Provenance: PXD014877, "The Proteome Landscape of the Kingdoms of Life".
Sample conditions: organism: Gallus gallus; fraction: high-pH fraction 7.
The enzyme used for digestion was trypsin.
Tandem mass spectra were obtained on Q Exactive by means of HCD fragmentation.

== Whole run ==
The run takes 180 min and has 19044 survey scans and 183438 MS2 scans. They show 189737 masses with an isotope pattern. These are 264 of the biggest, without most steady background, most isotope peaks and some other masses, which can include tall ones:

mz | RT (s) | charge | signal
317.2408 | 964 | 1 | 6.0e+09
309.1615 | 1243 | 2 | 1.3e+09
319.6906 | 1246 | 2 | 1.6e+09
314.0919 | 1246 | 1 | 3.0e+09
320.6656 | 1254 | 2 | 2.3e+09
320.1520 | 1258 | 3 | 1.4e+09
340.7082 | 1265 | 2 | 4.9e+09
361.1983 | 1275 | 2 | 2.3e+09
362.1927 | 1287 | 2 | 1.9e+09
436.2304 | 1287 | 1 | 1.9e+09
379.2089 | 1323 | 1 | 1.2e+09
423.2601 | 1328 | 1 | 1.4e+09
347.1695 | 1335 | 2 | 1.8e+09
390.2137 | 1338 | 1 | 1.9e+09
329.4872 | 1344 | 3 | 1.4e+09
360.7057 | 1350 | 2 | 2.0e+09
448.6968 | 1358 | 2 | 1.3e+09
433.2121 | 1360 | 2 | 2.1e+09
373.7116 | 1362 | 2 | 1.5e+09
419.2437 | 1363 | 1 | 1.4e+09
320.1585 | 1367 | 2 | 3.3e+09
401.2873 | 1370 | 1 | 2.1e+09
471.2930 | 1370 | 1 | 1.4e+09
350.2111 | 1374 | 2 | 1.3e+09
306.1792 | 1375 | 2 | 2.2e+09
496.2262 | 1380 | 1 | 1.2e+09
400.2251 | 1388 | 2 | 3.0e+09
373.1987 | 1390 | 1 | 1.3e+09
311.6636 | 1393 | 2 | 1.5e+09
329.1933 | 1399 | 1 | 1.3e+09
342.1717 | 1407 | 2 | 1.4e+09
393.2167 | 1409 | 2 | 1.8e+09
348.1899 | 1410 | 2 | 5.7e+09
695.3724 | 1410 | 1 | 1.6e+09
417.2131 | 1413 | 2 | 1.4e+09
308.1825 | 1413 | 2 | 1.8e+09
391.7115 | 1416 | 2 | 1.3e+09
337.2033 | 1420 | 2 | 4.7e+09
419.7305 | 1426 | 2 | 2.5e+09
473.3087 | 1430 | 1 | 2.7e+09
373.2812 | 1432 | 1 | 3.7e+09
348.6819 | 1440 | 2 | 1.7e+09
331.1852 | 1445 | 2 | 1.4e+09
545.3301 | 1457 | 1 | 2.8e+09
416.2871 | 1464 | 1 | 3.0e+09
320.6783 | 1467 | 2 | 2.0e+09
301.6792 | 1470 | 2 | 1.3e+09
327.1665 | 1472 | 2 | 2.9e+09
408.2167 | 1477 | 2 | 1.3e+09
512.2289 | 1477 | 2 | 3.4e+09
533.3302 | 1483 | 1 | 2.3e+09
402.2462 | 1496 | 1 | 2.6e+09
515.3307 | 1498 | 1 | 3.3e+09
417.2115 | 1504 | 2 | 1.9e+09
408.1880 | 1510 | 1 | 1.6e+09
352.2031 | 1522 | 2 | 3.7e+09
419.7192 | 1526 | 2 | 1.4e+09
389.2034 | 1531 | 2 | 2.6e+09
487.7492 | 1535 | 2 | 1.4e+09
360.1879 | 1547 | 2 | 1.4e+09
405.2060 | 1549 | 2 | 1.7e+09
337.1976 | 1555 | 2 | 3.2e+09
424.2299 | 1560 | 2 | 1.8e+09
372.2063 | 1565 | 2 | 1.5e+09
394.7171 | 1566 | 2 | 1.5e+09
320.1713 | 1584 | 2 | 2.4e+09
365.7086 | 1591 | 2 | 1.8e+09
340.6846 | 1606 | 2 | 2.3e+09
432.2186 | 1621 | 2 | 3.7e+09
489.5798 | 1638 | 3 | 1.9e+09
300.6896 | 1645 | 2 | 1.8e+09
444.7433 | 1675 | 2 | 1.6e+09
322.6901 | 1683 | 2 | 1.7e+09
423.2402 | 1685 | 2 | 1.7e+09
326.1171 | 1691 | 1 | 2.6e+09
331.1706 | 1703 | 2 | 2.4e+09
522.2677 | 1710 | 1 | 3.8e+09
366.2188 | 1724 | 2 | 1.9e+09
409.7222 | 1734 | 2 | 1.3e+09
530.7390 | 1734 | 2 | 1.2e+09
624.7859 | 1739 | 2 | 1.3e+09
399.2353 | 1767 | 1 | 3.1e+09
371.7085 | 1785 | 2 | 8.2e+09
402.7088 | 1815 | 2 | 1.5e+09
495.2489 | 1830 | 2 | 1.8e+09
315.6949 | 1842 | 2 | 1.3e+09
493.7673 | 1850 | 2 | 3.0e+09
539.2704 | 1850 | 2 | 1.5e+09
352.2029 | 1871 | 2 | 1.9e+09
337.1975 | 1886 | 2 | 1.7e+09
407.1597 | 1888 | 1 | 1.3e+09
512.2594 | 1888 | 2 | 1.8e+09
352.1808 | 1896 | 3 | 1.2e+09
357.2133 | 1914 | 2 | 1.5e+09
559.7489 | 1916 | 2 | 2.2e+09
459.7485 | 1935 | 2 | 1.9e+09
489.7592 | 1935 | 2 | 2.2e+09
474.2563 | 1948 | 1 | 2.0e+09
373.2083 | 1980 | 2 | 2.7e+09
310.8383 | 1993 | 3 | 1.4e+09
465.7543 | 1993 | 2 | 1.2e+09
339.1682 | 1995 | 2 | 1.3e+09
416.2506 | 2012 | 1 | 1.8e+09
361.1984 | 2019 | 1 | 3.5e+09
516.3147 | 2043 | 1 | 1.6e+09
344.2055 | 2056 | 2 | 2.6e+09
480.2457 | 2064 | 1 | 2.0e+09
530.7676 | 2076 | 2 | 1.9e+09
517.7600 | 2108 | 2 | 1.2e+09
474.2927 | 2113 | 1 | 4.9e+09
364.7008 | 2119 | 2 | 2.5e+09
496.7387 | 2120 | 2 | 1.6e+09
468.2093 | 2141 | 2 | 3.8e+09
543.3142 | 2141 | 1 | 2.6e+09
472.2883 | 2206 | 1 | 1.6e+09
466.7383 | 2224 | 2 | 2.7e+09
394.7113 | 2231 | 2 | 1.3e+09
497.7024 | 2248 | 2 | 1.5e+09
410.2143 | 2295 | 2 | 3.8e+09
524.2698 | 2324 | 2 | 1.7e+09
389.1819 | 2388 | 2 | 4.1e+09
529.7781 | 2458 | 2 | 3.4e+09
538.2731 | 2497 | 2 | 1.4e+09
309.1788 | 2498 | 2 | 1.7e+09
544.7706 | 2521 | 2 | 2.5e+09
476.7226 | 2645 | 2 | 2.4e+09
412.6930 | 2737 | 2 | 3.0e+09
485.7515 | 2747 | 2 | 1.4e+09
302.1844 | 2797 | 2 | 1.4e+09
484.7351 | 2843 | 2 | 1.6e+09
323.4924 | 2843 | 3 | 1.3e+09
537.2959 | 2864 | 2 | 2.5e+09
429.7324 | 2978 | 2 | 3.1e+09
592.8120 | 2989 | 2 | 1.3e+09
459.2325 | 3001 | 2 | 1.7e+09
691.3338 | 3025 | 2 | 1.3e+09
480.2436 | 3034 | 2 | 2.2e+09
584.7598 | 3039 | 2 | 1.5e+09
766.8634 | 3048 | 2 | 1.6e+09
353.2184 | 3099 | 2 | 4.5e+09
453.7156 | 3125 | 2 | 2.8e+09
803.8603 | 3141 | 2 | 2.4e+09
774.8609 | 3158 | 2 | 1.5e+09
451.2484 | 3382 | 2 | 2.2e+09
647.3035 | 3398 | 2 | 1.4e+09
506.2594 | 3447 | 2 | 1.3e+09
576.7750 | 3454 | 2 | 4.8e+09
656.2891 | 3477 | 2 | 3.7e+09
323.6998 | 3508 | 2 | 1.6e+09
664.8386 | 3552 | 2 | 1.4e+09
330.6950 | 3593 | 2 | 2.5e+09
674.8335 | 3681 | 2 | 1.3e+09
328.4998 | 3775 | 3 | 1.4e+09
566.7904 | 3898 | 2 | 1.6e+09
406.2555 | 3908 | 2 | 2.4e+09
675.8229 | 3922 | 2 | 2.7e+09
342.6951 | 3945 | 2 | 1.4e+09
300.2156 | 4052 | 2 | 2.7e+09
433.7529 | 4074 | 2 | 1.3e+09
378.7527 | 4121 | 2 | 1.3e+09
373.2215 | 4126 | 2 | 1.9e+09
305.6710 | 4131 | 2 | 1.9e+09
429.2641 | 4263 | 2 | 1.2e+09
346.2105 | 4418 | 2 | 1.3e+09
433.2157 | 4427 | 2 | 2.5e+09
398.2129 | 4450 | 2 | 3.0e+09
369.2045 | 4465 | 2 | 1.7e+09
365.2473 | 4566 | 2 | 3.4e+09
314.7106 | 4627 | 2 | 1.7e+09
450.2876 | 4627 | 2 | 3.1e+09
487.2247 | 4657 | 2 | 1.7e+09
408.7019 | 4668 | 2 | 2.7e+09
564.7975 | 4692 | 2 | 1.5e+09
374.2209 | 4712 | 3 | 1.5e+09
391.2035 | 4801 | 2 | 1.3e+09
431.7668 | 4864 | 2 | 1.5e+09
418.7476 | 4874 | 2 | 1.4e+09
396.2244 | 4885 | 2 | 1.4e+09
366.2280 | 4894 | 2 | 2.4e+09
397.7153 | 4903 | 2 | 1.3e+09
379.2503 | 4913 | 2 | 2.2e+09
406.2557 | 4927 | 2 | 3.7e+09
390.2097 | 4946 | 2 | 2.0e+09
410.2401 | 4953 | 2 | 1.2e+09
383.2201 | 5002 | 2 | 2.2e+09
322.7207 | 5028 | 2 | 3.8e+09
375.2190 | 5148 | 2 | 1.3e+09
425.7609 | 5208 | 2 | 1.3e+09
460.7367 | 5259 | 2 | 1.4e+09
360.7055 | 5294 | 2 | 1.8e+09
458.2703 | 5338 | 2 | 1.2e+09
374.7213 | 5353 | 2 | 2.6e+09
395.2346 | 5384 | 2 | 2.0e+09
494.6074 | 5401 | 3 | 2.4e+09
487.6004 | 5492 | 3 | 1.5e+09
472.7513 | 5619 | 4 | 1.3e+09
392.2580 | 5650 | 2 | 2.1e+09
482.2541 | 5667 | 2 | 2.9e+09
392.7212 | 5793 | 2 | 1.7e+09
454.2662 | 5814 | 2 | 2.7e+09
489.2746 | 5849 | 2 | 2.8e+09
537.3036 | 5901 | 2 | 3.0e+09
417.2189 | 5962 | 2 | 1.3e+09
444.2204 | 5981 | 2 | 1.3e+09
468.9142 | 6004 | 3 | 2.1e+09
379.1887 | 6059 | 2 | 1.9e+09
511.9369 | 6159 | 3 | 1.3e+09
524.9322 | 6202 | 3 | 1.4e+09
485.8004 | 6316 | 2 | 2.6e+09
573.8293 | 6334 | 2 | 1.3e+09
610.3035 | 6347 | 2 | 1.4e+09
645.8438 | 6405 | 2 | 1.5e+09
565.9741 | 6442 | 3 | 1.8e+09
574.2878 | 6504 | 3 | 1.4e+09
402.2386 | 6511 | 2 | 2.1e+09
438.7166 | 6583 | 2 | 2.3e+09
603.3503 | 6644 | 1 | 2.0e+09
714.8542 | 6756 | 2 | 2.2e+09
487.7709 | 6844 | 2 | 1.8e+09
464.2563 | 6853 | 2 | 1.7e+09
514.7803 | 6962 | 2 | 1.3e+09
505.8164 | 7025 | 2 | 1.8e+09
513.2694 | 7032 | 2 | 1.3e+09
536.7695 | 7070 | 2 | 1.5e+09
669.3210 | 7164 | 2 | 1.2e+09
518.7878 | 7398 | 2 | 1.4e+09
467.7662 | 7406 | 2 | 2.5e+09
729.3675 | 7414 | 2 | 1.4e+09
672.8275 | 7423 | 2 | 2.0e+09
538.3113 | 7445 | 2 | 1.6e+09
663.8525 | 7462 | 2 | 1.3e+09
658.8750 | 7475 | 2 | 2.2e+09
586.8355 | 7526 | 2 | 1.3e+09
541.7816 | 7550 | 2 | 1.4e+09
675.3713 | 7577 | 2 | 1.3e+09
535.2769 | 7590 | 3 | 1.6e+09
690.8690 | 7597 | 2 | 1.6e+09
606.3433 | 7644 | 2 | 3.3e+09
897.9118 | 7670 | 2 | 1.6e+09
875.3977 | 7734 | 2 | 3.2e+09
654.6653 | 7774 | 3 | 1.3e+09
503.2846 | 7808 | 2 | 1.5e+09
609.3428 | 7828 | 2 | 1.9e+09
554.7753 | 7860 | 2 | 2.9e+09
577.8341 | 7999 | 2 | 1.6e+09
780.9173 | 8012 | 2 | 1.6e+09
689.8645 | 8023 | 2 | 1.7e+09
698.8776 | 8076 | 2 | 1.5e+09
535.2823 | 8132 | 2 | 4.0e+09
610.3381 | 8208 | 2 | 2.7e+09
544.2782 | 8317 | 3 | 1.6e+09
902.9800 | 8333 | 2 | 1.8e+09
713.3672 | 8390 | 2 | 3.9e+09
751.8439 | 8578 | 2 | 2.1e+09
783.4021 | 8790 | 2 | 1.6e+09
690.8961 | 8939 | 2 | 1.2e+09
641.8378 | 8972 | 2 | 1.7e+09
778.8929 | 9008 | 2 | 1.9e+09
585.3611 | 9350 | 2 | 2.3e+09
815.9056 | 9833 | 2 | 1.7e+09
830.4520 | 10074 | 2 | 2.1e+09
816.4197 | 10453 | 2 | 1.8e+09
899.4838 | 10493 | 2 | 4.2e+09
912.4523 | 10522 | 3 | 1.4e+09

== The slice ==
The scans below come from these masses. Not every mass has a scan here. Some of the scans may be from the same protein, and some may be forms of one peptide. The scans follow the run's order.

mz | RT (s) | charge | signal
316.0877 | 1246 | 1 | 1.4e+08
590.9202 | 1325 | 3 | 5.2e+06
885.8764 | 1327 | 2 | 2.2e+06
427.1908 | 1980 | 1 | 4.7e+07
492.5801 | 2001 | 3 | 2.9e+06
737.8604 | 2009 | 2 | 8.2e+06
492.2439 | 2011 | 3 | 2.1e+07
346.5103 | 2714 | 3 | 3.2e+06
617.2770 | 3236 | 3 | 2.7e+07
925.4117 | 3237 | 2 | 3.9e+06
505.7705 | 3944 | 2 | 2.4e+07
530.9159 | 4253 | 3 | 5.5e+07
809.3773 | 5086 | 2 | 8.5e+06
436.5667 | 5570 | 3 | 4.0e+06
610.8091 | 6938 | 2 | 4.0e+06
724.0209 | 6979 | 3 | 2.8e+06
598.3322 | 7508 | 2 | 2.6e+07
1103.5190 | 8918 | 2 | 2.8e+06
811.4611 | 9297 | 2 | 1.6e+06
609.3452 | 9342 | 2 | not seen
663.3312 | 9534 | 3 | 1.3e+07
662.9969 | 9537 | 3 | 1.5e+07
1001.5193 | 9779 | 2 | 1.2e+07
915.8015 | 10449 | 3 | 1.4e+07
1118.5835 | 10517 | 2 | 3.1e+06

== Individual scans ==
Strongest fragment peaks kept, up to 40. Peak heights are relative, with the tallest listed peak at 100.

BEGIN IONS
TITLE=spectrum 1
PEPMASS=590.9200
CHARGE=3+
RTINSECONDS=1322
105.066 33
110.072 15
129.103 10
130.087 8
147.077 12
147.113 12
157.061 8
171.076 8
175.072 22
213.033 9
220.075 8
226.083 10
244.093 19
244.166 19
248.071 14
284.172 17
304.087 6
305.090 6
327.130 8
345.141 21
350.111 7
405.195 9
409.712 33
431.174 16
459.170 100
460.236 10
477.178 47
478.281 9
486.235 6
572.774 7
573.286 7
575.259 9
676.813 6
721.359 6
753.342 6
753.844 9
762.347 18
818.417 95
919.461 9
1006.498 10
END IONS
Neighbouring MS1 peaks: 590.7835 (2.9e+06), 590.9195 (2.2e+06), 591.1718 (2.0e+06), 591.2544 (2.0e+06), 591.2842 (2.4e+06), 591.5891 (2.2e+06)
ID: SC(cam)GNSDQAQHTVSDHK
ID confidence: probable
Source protein: NEDD4 binding protein 2 (N4BP2, A0A8V0YUT0)
Fragment ions:
ion	m/z
immonium H	110.072
y1-H2O	129.103
y1-NH3	130.087
y1	147.113
a2	220.075
b2	248.071
y2	284.172
b3	305.090
y4	486.235
y12++	676.813
y14-H2O++	753.342
y14-H2O++ 13C	753.844
y14++	762.347

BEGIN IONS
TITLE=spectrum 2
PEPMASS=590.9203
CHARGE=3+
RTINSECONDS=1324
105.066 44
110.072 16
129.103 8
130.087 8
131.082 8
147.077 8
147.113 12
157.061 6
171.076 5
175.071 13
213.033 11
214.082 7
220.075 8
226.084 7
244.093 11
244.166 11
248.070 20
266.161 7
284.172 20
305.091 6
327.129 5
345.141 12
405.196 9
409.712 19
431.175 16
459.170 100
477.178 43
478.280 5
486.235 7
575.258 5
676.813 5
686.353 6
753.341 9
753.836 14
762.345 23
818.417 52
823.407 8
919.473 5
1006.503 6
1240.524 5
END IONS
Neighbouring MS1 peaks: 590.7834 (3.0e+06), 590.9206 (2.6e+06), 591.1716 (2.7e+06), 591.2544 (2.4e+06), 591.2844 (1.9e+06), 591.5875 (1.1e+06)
Same precursor as scan 1 and at about the same time. The peaks in common include scan 1's b2, b3, y1, y2, y4, y12++ and y14++.
ID: SC(cam)GNSDQAQHTVSDHK
ID confidence: confident
Source protein: NEDD4 binding protein 2 (N4BP2, A0A8V0YUT0)
Fragment ions:
ion	m/z
immonium H	110.072
y1-H2O	129.103
y1-NH3	130.087
y1	147.113
a2	220.075
b2	248.070
y2-H2O	266.161
y2	284.172
b3	305.091
y4	486.235
y12++	676.813
y6	686.353
y14-H2O++	753.341
y14-NH3++	753.836
y14++	762.345
y7	823.407

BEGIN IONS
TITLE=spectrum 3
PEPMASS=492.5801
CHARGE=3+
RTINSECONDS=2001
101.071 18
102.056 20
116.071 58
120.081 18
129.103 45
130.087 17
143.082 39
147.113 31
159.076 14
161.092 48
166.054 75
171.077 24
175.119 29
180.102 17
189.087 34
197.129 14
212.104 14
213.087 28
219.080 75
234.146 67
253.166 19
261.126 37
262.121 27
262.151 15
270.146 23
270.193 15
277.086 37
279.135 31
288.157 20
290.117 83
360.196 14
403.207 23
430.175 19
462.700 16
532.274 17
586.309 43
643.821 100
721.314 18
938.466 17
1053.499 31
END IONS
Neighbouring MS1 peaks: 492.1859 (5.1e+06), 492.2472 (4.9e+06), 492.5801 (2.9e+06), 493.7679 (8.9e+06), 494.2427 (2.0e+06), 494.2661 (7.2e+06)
ID: STDAERPQLQDSK via the M+1 peak
ID confidence: likely
Source protein: RNA polymerase II associated protein 1 (RPAP1, A0A8V0ZBS1), if the peptide is right
Fragment ions:
ion	m/z
immonium Q	101.071
immonium E	102.056
y1-H2O	129.103
y1-NH3	130.087
y1	147.113
a2	161.092
b2-H2O	171.077
b2	189.087
y2	234.146
y10++	586.309
y11++	643.821

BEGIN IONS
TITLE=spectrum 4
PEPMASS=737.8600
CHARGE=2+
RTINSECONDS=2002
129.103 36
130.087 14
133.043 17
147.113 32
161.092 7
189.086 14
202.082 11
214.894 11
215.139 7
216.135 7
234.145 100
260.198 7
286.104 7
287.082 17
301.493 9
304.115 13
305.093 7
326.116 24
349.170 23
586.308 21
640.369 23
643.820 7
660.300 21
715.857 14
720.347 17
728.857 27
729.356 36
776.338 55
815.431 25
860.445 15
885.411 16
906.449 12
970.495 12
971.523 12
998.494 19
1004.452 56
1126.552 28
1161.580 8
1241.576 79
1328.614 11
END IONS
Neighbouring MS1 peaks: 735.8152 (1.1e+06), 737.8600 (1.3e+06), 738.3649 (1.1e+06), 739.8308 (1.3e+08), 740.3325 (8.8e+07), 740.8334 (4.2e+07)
ID: STDAERPQLQDSK
ID confidence: confident
Source protein: RNA polymerase II associated protein 1 (RPAP1, A0A8V0ZBS1)
Fragment ions:
ion	m/z
y1-H2O	129.103
y1-NH3	130.087
y1	147.113
a2	161.092
b2	189.086
y2-H2O	216.135
y2	234.145
b3-H2O	286.104
b3	304.115
y3	349.170
y10++	586.308
y11++	643.820
b6	660.300
p-H2O++	728.857
p-NH3++	729.356
y7	815.431
b8	885.411
a9	970.495
y8	971.523
b9	998.494
b10	1126.552
b11	1241.576
b12	1328.614

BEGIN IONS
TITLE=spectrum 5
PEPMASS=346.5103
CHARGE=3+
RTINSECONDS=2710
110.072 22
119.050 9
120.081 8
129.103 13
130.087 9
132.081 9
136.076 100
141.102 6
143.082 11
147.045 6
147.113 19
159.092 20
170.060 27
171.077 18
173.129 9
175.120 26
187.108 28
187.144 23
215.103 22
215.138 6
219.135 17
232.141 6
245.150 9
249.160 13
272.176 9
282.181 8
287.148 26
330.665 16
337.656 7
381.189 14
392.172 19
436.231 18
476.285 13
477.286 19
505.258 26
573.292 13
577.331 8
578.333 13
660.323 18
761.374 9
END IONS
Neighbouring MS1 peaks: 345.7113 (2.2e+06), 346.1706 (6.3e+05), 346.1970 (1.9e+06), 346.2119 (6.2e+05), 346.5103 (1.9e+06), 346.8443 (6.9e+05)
ID: YLTSHNFR
ID confidence: confident
Source protein: NEDD4 binding protein 2 (N4BP2, A0A8V0YUT0)
Fragment ions:
ion	m/z
immonium H	110.072
immonium F	120.081
immonium Y	136.076
y1	175.120
internal LT-CO	187.144
internal LT	215.138
a2	249.160
y4++	287.148
y5++	330.665
y6++	381.189
y3	436.231
y4	573.292
y5	660.323
y6	761.374

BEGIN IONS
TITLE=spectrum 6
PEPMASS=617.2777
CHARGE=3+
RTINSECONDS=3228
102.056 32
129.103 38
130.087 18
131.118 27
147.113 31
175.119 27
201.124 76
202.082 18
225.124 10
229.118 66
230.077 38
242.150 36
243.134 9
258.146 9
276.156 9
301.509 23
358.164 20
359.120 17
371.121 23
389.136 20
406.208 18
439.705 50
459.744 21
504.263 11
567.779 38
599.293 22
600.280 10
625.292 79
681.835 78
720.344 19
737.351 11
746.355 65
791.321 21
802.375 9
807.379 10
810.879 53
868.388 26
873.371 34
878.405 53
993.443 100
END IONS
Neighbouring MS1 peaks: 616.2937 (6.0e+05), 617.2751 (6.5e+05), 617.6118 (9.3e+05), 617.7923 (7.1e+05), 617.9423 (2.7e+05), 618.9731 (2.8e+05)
ID: NDEELDTDRENLGSSR
ID confidence: confident
Source protein: NEDD4 binding protein 2 (N4BP2, A0A8V0YUT0)
Fragment ions:
ion	m/z
immonium E	102.056
y1	175.119
a2	202.082
b2	230.077
internal LGS	258.146
internal ELD	358.164
b3	359.120
y4	406.208
y8++	459.744
y10++	567.779
y11++	625.292
y12++	681.835
y13-H2O++	737.351
y13++	746.355
y14++	810.879
y15++	868.388

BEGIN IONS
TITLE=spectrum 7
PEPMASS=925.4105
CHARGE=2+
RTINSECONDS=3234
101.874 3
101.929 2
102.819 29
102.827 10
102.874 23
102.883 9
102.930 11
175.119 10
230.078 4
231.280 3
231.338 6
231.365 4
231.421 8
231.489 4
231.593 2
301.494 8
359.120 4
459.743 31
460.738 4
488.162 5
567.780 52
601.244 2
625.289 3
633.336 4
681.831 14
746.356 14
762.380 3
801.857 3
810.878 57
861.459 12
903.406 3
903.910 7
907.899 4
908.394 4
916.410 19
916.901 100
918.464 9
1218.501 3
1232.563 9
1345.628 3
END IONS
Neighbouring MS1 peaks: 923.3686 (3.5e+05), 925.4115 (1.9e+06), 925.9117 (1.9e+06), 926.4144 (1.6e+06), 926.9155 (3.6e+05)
Same neutral mass as scan 6, in a different charge state and at about the same time. The peaks in common include scan 6's b3, y1, y8++, y10++, y11++, y12++, y13++ and y14++.
ID: NDEELDTDRENLGSSR
ID confidence: confident
Source protein: NEDD4 binding protein 2 (N4BP2, A0A8V0YUT0)
Fragment ions:
ion	m/z
y1	175.119
b2	230.078
b3	359.120
y8++	459.743
b4	488.162
y10++	567.780
b5	601.244
y11++	625.289
y6	633.336
y12++	681.831
y13++	746.356
y7	762.380
y14++	810.878
p-H2O++	916.410
p-NH3++	916.901
y8	918.464
y11-NH3	1232.563
y12-NH3	1345.628

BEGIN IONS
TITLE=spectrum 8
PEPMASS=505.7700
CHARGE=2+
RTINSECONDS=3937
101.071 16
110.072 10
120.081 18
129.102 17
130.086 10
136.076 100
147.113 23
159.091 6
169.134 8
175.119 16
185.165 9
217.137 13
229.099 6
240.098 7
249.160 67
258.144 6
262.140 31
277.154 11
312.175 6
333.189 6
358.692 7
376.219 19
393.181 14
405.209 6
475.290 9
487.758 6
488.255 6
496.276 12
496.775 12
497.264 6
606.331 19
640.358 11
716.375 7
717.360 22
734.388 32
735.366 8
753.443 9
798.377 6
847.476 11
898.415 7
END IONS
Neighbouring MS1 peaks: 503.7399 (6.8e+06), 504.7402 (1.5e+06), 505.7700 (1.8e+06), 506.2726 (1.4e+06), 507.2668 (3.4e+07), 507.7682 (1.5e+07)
ID: YLQMVTQK
ID confidence: confident
Source protein: RNA polymerase II associated protein 1 (RPAP1, A0A8V0ZBS1)
Fragment ions:
ion	m/z
immonium Q	101.071
y1-H2O	129.102
y1-NH3	130.086
immonium Y	136.076
y1	147.113
a2	249.160
y2-NH3	258.144
b2	277.154
y6-H2O++	358.692
y3	376.219
b3	405.209
y4	475.290
p-H2O++	496.775
p-NH3++	497.264
y5	606.331
y6-H2O	716.375
y6-NH3	717.360
y6	734.388
y7	847.476

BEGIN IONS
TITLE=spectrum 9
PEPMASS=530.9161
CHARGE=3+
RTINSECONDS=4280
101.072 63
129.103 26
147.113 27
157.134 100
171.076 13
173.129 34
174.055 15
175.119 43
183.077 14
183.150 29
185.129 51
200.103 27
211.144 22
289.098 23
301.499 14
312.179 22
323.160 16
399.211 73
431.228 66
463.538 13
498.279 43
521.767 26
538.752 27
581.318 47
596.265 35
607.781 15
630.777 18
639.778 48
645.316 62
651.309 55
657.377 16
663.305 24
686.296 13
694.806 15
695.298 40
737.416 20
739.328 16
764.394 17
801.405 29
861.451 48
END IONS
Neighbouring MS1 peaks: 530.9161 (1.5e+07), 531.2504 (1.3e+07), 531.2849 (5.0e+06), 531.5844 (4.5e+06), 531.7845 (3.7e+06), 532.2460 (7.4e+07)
ID: MAQTNGWGVM(ox)VSHR via the M+1 peak
ID confidence: probable
Source protein: phosphopyruvate hydratase (eno1a, A0A2R8Q1X2, Danio rerio)
Fragment ions:
ion	m/z
immonium Q	101.072
y1	175.119
y2	312.179
y5++	323.160
y3	399.211
y4	498.279
y5-CH4SO	581.318
y5	645.316
y7	801.405

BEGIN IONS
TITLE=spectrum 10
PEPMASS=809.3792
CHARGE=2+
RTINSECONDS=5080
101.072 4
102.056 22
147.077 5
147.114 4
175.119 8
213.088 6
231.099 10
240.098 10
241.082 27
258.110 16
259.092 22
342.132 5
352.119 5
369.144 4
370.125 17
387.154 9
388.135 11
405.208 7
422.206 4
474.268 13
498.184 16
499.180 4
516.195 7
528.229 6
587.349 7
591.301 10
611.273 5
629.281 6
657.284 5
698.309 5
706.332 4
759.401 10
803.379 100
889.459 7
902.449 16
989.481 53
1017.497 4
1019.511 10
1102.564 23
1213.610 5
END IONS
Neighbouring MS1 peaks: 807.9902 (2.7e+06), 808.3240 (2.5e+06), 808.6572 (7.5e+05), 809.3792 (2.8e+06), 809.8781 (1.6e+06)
ID: EEEQLSVPDSVEEK
ID confidence: confident
Source protein: NEDD4 binding protein 2 (N4BP2, A0A8V0YUT0)
Fragment ions:
ion	m/z
immonium Q	101.072
a1	102.056
y1	147.114
internal PD	213.088
a2	231.099
internal EQ-H2O	240.098
b2-H2O	241.082
internal EQ	258.110
b2	259.092
internal EEQ-H2O	369.144
b3-H2O	370.125
internal EEQ	387.154
b3	388.135
b4-H2O	498.184
b4	516.195
internal PDSVE	528.229
y5	591.301
b5-H2O	611.273
b5	629.281
y6	706.332
y7	803.379
y8	902.449
y9	989.481
y10	1102.564

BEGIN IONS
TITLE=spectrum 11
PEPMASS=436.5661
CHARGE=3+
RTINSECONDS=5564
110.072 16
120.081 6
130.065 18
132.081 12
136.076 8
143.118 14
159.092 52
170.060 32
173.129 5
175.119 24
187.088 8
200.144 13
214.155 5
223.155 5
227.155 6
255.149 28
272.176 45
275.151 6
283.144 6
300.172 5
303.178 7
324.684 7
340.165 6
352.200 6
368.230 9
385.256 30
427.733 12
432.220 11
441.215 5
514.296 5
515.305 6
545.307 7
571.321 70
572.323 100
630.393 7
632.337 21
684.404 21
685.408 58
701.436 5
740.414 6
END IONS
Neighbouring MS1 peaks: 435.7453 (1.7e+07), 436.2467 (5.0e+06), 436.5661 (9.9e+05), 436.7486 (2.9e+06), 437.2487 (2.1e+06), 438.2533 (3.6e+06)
ID: VGHWPVSLEQR
ID confidence: probable
Source protein: NEDD4 binding protein 2 (N4BP2, A0A8V0YUT0)
Fragment ions:
ion	m/z
immonium H	110.072
immonium W	159.092
y1	175.119
y2	303.178
y3	432.220
y4	545.307
y5	632.337

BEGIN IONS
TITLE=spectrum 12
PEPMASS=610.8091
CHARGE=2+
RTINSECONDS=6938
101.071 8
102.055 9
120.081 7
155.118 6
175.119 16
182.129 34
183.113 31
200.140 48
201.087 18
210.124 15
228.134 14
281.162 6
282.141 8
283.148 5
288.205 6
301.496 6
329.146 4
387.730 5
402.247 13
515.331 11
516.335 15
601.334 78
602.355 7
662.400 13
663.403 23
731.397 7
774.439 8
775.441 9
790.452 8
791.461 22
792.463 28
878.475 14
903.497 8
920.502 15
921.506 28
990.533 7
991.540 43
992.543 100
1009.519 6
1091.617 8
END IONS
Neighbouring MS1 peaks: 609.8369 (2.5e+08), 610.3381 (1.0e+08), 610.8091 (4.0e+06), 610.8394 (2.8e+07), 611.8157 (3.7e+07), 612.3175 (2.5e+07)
ID: NPMFELSVQR
ID confidence: probable
Source protein: RNA polymerase II associated protein 1 (RPAP1, A0A8V0ZBS1)
Fragment ions:
ion	m/z
immonium Q	101.071
immonium E	102.055
immonium F	120.081
y1	175.119
y3	402.247
y5	602.355
y6	731.397
y7	878.475
y8	1009.519

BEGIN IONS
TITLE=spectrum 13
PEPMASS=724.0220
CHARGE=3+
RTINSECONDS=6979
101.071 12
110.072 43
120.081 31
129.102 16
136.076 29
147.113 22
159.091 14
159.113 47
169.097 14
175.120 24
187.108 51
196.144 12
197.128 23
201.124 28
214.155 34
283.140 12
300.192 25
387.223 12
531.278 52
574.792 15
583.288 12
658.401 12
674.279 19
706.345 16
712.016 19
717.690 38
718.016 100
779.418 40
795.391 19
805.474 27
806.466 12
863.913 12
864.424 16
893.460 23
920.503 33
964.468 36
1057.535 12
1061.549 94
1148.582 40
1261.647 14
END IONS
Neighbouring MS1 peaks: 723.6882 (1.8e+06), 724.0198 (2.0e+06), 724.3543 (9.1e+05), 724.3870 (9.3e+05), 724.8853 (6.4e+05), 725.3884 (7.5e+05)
ID: QINSHSQTESHDFALLWR via the M+1 peak
ID confidence: probable
Source protein: NEDD4 binding protein 2 (N4BP2, A0A8V0YUT0)
Fragment ions:
ion	m/z
a1	101.071
immonium H	110.072
immonium F	120.081
immonium W	159.091
y1	175.120
a2	214.155
y5	658.401
b12-NH3++	674.279
p-H2O+++	717.690
p-NH3+++	718.016
y13++	795.391
y6	805.474
y14++	863.913
y7	920.503

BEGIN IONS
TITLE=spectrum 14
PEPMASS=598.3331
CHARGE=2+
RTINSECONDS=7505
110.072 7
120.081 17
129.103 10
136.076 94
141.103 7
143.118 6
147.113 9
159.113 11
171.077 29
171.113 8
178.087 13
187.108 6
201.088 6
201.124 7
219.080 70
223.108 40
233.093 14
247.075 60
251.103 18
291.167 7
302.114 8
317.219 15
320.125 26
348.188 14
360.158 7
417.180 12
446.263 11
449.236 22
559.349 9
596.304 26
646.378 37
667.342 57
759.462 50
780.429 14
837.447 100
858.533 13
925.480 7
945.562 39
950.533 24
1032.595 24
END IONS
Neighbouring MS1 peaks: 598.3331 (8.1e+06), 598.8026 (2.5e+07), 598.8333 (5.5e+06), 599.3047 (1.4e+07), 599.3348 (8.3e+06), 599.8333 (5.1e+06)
ID: YSSVLSIEGLK
ID confidence: confident
Source protein: RNA polymerase II associated protein 1 (RPAP1, A0A8V0ZBS1)
Fragment ions:
ion	m/z
y1-H2O	129.103
immonium Y	136.076
internal GL-CO	143.118
y1	147.113
internal SV-CO	159.113
internal GL	171.113
internal SV	187.108
internal LS	201.124
a2	223.108
b2-H2O	233.093
b2	251.103
y3	317.219
b3-H2O	320.125
y4	446.263
y5	559.349
y6	646.378
y7	759.462
y8	858.533
y9	945.562
y10	1032.595

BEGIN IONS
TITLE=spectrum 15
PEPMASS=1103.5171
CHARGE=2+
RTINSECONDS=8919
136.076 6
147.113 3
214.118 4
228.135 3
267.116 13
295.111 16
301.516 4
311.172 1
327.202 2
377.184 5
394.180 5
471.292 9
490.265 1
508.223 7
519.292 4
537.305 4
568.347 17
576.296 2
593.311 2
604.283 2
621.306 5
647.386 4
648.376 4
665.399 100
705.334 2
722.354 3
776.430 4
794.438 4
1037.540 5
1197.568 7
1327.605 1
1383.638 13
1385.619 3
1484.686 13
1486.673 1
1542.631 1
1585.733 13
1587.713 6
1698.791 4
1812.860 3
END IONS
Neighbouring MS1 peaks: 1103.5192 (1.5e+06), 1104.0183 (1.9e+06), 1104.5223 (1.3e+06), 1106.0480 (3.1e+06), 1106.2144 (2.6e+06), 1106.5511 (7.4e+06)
ID: MYVNLTTGEC(cam)GWEPPPNLK
ID confidence: confident
Source protein: Rho GTPase-activating protein 39 (ARHGAP39L, A0A8V0ZHS4)
Fragment ions:
ion	m/z
immonium Y	136.076
y1	147.113
internal VN	214.118
internal NL	228.135
a2	267.116
b2	295.111
internal VNL	327.202
internal YVN	377.184
b3	394.180
y4	471.292
internal YVNL	490.265
b4	508.223
internal PPPNL	519.292
y5	568.347
a5	593.311
b5-NH3	604.283
b5	621.306
y6-NH3	648.376
y6	665.399
b6-NH3	705.334
b6	722.354
y7-H2O	776.430
y7	794.438
y9	1037.540
y10	1197.568
y12	1383.638
y13	1484.686
y14	1585.733
y16	1812.860

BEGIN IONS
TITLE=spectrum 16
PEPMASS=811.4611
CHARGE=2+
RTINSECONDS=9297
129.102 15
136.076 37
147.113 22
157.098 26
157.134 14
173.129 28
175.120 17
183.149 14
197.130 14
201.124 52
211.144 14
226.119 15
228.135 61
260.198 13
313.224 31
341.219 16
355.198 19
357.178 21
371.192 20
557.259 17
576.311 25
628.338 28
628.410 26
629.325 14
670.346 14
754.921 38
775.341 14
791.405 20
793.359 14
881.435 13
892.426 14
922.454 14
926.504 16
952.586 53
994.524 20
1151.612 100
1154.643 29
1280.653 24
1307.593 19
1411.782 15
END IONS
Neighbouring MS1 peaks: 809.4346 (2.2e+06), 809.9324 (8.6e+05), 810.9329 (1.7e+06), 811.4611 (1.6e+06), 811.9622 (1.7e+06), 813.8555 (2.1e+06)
ID: IPSGLSDPNIPASLLK
ID confidence: confident
Source protein: Rho GTPase-activating protein 39 (ARHGAP39L, A0A8V0ZHS4)
Fragment ions:
ion	m/z
y1-H2O	129.102
y1	147.113
a2	183.149
b2	211.144
y2	260.198
b4	355.198
internal PSGLSD	557.259
y6	628.410
b7	670.346
y15++	754.921
b9	881.435
y9	952.586
b10	994.524
y11	1154.643
y14	1411.782

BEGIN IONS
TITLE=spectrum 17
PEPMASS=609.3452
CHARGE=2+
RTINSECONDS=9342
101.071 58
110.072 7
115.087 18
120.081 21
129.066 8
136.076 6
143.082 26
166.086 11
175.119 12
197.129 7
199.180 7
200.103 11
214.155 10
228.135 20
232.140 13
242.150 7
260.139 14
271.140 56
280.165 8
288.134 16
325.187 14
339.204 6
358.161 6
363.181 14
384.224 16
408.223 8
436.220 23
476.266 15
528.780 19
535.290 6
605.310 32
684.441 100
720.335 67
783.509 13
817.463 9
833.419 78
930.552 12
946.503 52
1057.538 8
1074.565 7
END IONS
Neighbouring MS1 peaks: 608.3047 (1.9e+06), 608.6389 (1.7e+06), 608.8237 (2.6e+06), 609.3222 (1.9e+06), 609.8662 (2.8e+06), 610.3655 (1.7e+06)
ID: TWLLVDETLK
ID confidence: probable
Source protein: RNA polymerase II associated protein 1 (RPAP1, A0A8V0ZBS1)
Fragment ions:
ion	m/z
a2	260.139
b2	288.134
y5	605.310
y7	817.463
y8	930.552

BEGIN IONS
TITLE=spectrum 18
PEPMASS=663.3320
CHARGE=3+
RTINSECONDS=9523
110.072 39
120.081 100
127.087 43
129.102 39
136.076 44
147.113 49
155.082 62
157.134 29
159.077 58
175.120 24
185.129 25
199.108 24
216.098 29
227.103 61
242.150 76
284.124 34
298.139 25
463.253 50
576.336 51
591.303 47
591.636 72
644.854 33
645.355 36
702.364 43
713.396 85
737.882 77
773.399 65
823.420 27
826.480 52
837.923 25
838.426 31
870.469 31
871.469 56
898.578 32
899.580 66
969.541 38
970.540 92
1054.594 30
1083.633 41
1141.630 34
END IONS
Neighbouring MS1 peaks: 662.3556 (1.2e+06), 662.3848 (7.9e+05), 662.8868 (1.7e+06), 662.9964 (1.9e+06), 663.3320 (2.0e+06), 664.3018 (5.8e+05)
ID: TGGPEAADFSDILHLGTSAK via the M+1 peak
ID confidence: confident
Source protein: RNA polymerase II associated protein 1 (RPAP1, A0A8V0ZBS1)
Fragment ions:
ion	m/z
immonium H	110.072
immonium F	120.081
internal GP-CO	127.087
y1-H2O	129.102
y1	147.113
internal GP	155.082
b2	159.077
internal PE-CO	199.108
b3	216.098
internal PE	227.103
internal GPE	284.124
internal PEA	298.139
y5	463.253
y6	576.336
y17+++	591.303
y17+++ 13C	591.636
y12++	644.854
y12++ 13C	645.355
y13++	702.364
y7	713.396
y14++	737.882
y15++	773.399
y8	826.480
y16++	837.923
y16++ 13C	838.426
y10	1054.594
y11	1141.630

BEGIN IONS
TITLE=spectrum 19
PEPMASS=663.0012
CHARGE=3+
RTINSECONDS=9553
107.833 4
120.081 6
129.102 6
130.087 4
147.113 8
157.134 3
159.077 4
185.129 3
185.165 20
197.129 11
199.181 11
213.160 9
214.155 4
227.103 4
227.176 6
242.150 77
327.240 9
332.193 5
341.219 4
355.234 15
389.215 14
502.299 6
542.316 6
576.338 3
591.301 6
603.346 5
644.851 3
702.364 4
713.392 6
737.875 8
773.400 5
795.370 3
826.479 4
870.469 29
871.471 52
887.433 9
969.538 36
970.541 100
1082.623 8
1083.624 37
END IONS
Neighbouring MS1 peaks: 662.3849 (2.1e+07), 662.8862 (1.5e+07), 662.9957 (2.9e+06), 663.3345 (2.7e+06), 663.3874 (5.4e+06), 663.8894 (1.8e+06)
ID: TGGPEAADFSDILHLGTSAK
ID confidence: probable
Source protein: RNA polymerase II associated protein 1 (RPAP1, A0A8V0ZBS1)
Fragment ions:
ion	m/z
immonium F	120.081
y1-H2O	129.102
y1-NH3	130.087
y1	147.113
b2	159.077
y6	576.338
y17+++	591.301
y12++	644.851
y13++	702.364
y7	713.392
y14++	737.875
y15++	773.400
y8	826.479

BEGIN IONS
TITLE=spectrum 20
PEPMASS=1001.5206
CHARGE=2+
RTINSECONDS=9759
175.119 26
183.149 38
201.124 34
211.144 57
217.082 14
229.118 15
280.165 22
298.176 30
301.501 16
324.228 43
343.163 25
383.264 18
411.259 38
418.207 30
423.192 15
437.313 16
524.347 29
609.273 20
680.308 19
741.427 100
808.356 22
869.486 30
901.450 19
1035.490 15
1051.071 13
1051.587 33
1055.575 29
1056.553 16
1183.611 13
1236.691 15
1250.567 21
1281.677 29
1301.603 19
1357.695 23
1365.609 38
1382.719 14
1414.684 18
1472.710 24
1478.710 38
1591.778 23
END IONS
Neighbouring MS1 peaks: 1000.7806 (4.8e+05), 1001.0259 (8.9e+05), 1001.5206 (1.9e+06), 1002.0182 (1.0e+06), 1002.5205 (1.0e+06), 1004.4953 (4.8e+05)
ID: ISPIIIDNTNIQAWEM(ox)K
ID confidence: confident
Source protein: NEDD4 binding protein 2 (N4BP2, A0A8V0YUT0)
Fragment ions:
ion	m/z
b2	201.124
b3-H2O	280.165
b3	298.176
internal PII	324.228
internal IDN	343.163
a4	383.264
b4	411.259
y3	423.192
internal PIII	437.313
b5	524.347
y4	609.273
y5	680.308
y6	808.356
y15++	901.450
y8	1035.490
y10	1250.567
y11	1365.609
y12	1478.710
y13	1591.778

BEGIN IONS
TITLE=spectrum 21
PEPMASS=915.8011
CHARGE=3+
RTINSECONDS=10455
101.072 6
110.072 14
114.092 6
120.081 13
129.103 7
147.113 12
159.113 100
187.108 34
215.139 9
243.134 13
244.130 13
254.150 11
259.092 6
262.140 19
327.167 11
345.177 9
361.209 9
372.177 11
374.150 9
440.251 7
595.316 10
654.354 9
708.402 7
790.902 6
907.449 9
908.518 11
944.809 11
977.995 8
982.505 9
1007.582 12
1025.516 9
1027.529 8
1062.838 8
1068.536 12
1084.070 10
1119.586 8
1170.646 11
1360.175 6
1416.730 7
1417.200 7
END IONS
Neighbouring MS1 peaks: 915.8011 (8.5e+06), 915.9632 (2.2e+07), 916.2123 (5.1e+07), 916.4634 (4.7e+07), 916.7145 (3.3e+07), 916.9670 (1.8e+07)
ID: unidentified

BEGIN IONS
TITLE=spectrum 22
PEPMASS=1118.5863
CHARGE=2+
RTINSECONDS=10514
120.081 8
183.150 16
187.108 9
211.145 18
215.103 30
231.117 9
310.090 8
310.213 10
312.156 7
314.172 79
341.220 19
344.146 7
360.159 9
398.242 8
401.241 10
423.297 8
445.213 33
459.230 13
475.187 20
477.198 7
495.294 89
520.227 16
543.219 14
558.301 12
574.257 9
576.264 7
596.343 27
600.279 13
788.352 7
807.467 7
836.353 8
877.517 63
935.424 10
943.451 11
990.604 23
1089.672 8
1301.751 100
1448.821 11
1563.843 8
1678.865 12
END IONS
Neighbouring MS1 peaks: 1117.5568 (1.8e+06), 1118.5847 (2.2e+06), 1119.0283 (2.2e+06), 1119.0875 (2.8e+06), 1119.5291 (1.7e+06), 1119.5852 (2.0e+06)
ID: DVVMLDDFPDVLPALTPGPPK
ID confidence: confident
Source protein: RNA polymerase II associated protein 1 (RPAP1, A0A8V0ZBS1)
Fragment ions:
ion	m/z
immonium F	120.081
internal LP-CO	183.150
a2	187.108
internal LP	211.145
b2	215.103
internal VM	231.117
internal VLP	310.213
internal PDV	312.156
b3	314.172
y3	341.220
internal LDD	344.146
internal MLD	360.159
y4	398.242
b4	445.213
internal VMLD	459.230
internal MLDD	475.187
y5	495.294
b5	558.301
y6	596.343
b7	788.352
y9	877.517
b8	935.424
y10	990.604
y11	1089.672
y13	1301.751
y14	1448.821
y15	1563.843
y16	1678.865

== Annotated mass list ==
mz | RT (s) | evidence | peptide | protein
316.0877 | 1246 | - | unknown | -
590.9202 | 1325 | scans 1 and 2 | SC(cam)GNSDQAQHTVSDHK | N4BP2
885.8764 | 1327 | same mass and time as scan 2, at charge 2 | SC(cam)GNSDQAQHTVSDHK | N4BP2
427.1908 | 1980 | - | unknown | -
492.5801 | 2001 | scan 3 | STDAERPQLQDSK via the M+1 peak (uncertain) | RPAP1, if the peptide is right
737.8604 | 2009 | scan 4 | STDAERPQLQDSK | RPAP1
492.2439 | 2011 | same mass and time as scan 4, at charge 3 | STDAERPQLQDSK | RPAP1
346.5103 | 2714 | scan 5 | YLTSHNFR | N4BP2
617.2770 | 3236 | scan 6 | NDEELDTDRENLGSSR | N4BP2
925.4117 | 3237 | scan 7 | NDEELDTDRENLGSSR | N4BP2
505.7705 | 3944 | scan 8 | YLQMVTQK | RPAP1
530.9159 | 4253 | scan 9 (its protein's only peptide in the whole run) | MAQTNGWGVM(ox)VSHR via the M+1 peak | eno1a (rests on one peptide)
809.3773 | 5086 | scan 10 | EEEQLSVPDSVEEK | N4BP2
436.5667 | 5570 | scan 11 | VGHWPVSLEQR | N4BP2
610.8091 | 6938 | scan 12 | NPMFELSVQR | RPAP1
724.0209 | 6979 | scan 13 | QINSHSQTESHDFALLWR via the M+1 peak | N4BP2
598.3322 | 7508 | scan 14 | YSSVLSIEGLK | RPAP1
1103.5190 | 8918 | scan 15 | MYVNLTTGEC(cam)GWEPPPNLK | ARHGAP39L
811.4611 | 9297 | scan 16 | IPSGLSDPNIPASLLK | ARHGAP39L
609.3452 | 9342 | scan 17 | TWLLVDETLK | RPAP1
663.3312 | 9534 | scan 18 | TGGPEAADFSDILHLGTSAK via the M+1 peak | RPAP1
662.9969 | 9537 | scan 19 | TGGPEAADFSDILHLGTSAK | RPAP1
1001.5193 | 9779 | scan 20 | ISPIIIDNTNIQAWEM(ox)K | N4BP2
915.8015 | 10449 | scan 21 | unknown | -
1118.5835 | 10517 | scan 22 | DVVMLDDFPDVLPALTPGPPK | RPAP1

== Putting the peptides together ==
- Scans 1, 2, 5, 6, 7, 10, 11, 13 and 20: 7 peptides of NEDD4 binding protein 2 (N4BP2, A0A8V0YUT0). These scans cover residues 260-275, 523-539, 877-887, 982-995, 1003-1020, 1317-1332 and 1754-1761 of its 1775 residues.
- Scans 4, 8, 12, 14, 17, 18, 19 and 22: 7 peptides of RNA polymerase II associated protein 1 (RPAP1, A0A8V0ZBS1). These scans cover residues 46-79, 740-749, 944-954, 1045-1064, 1381-1390 and 1420-1427 of its 1438 residues. Scan 3 may belong here too.
- Scans 15 and 16: 2 peptides of Rho GTPase-activating protein 39 (ARHGAP39L, A0A8V0ZHS4). These scans cover residues 19-37 and 904-919 of its 1035 residues.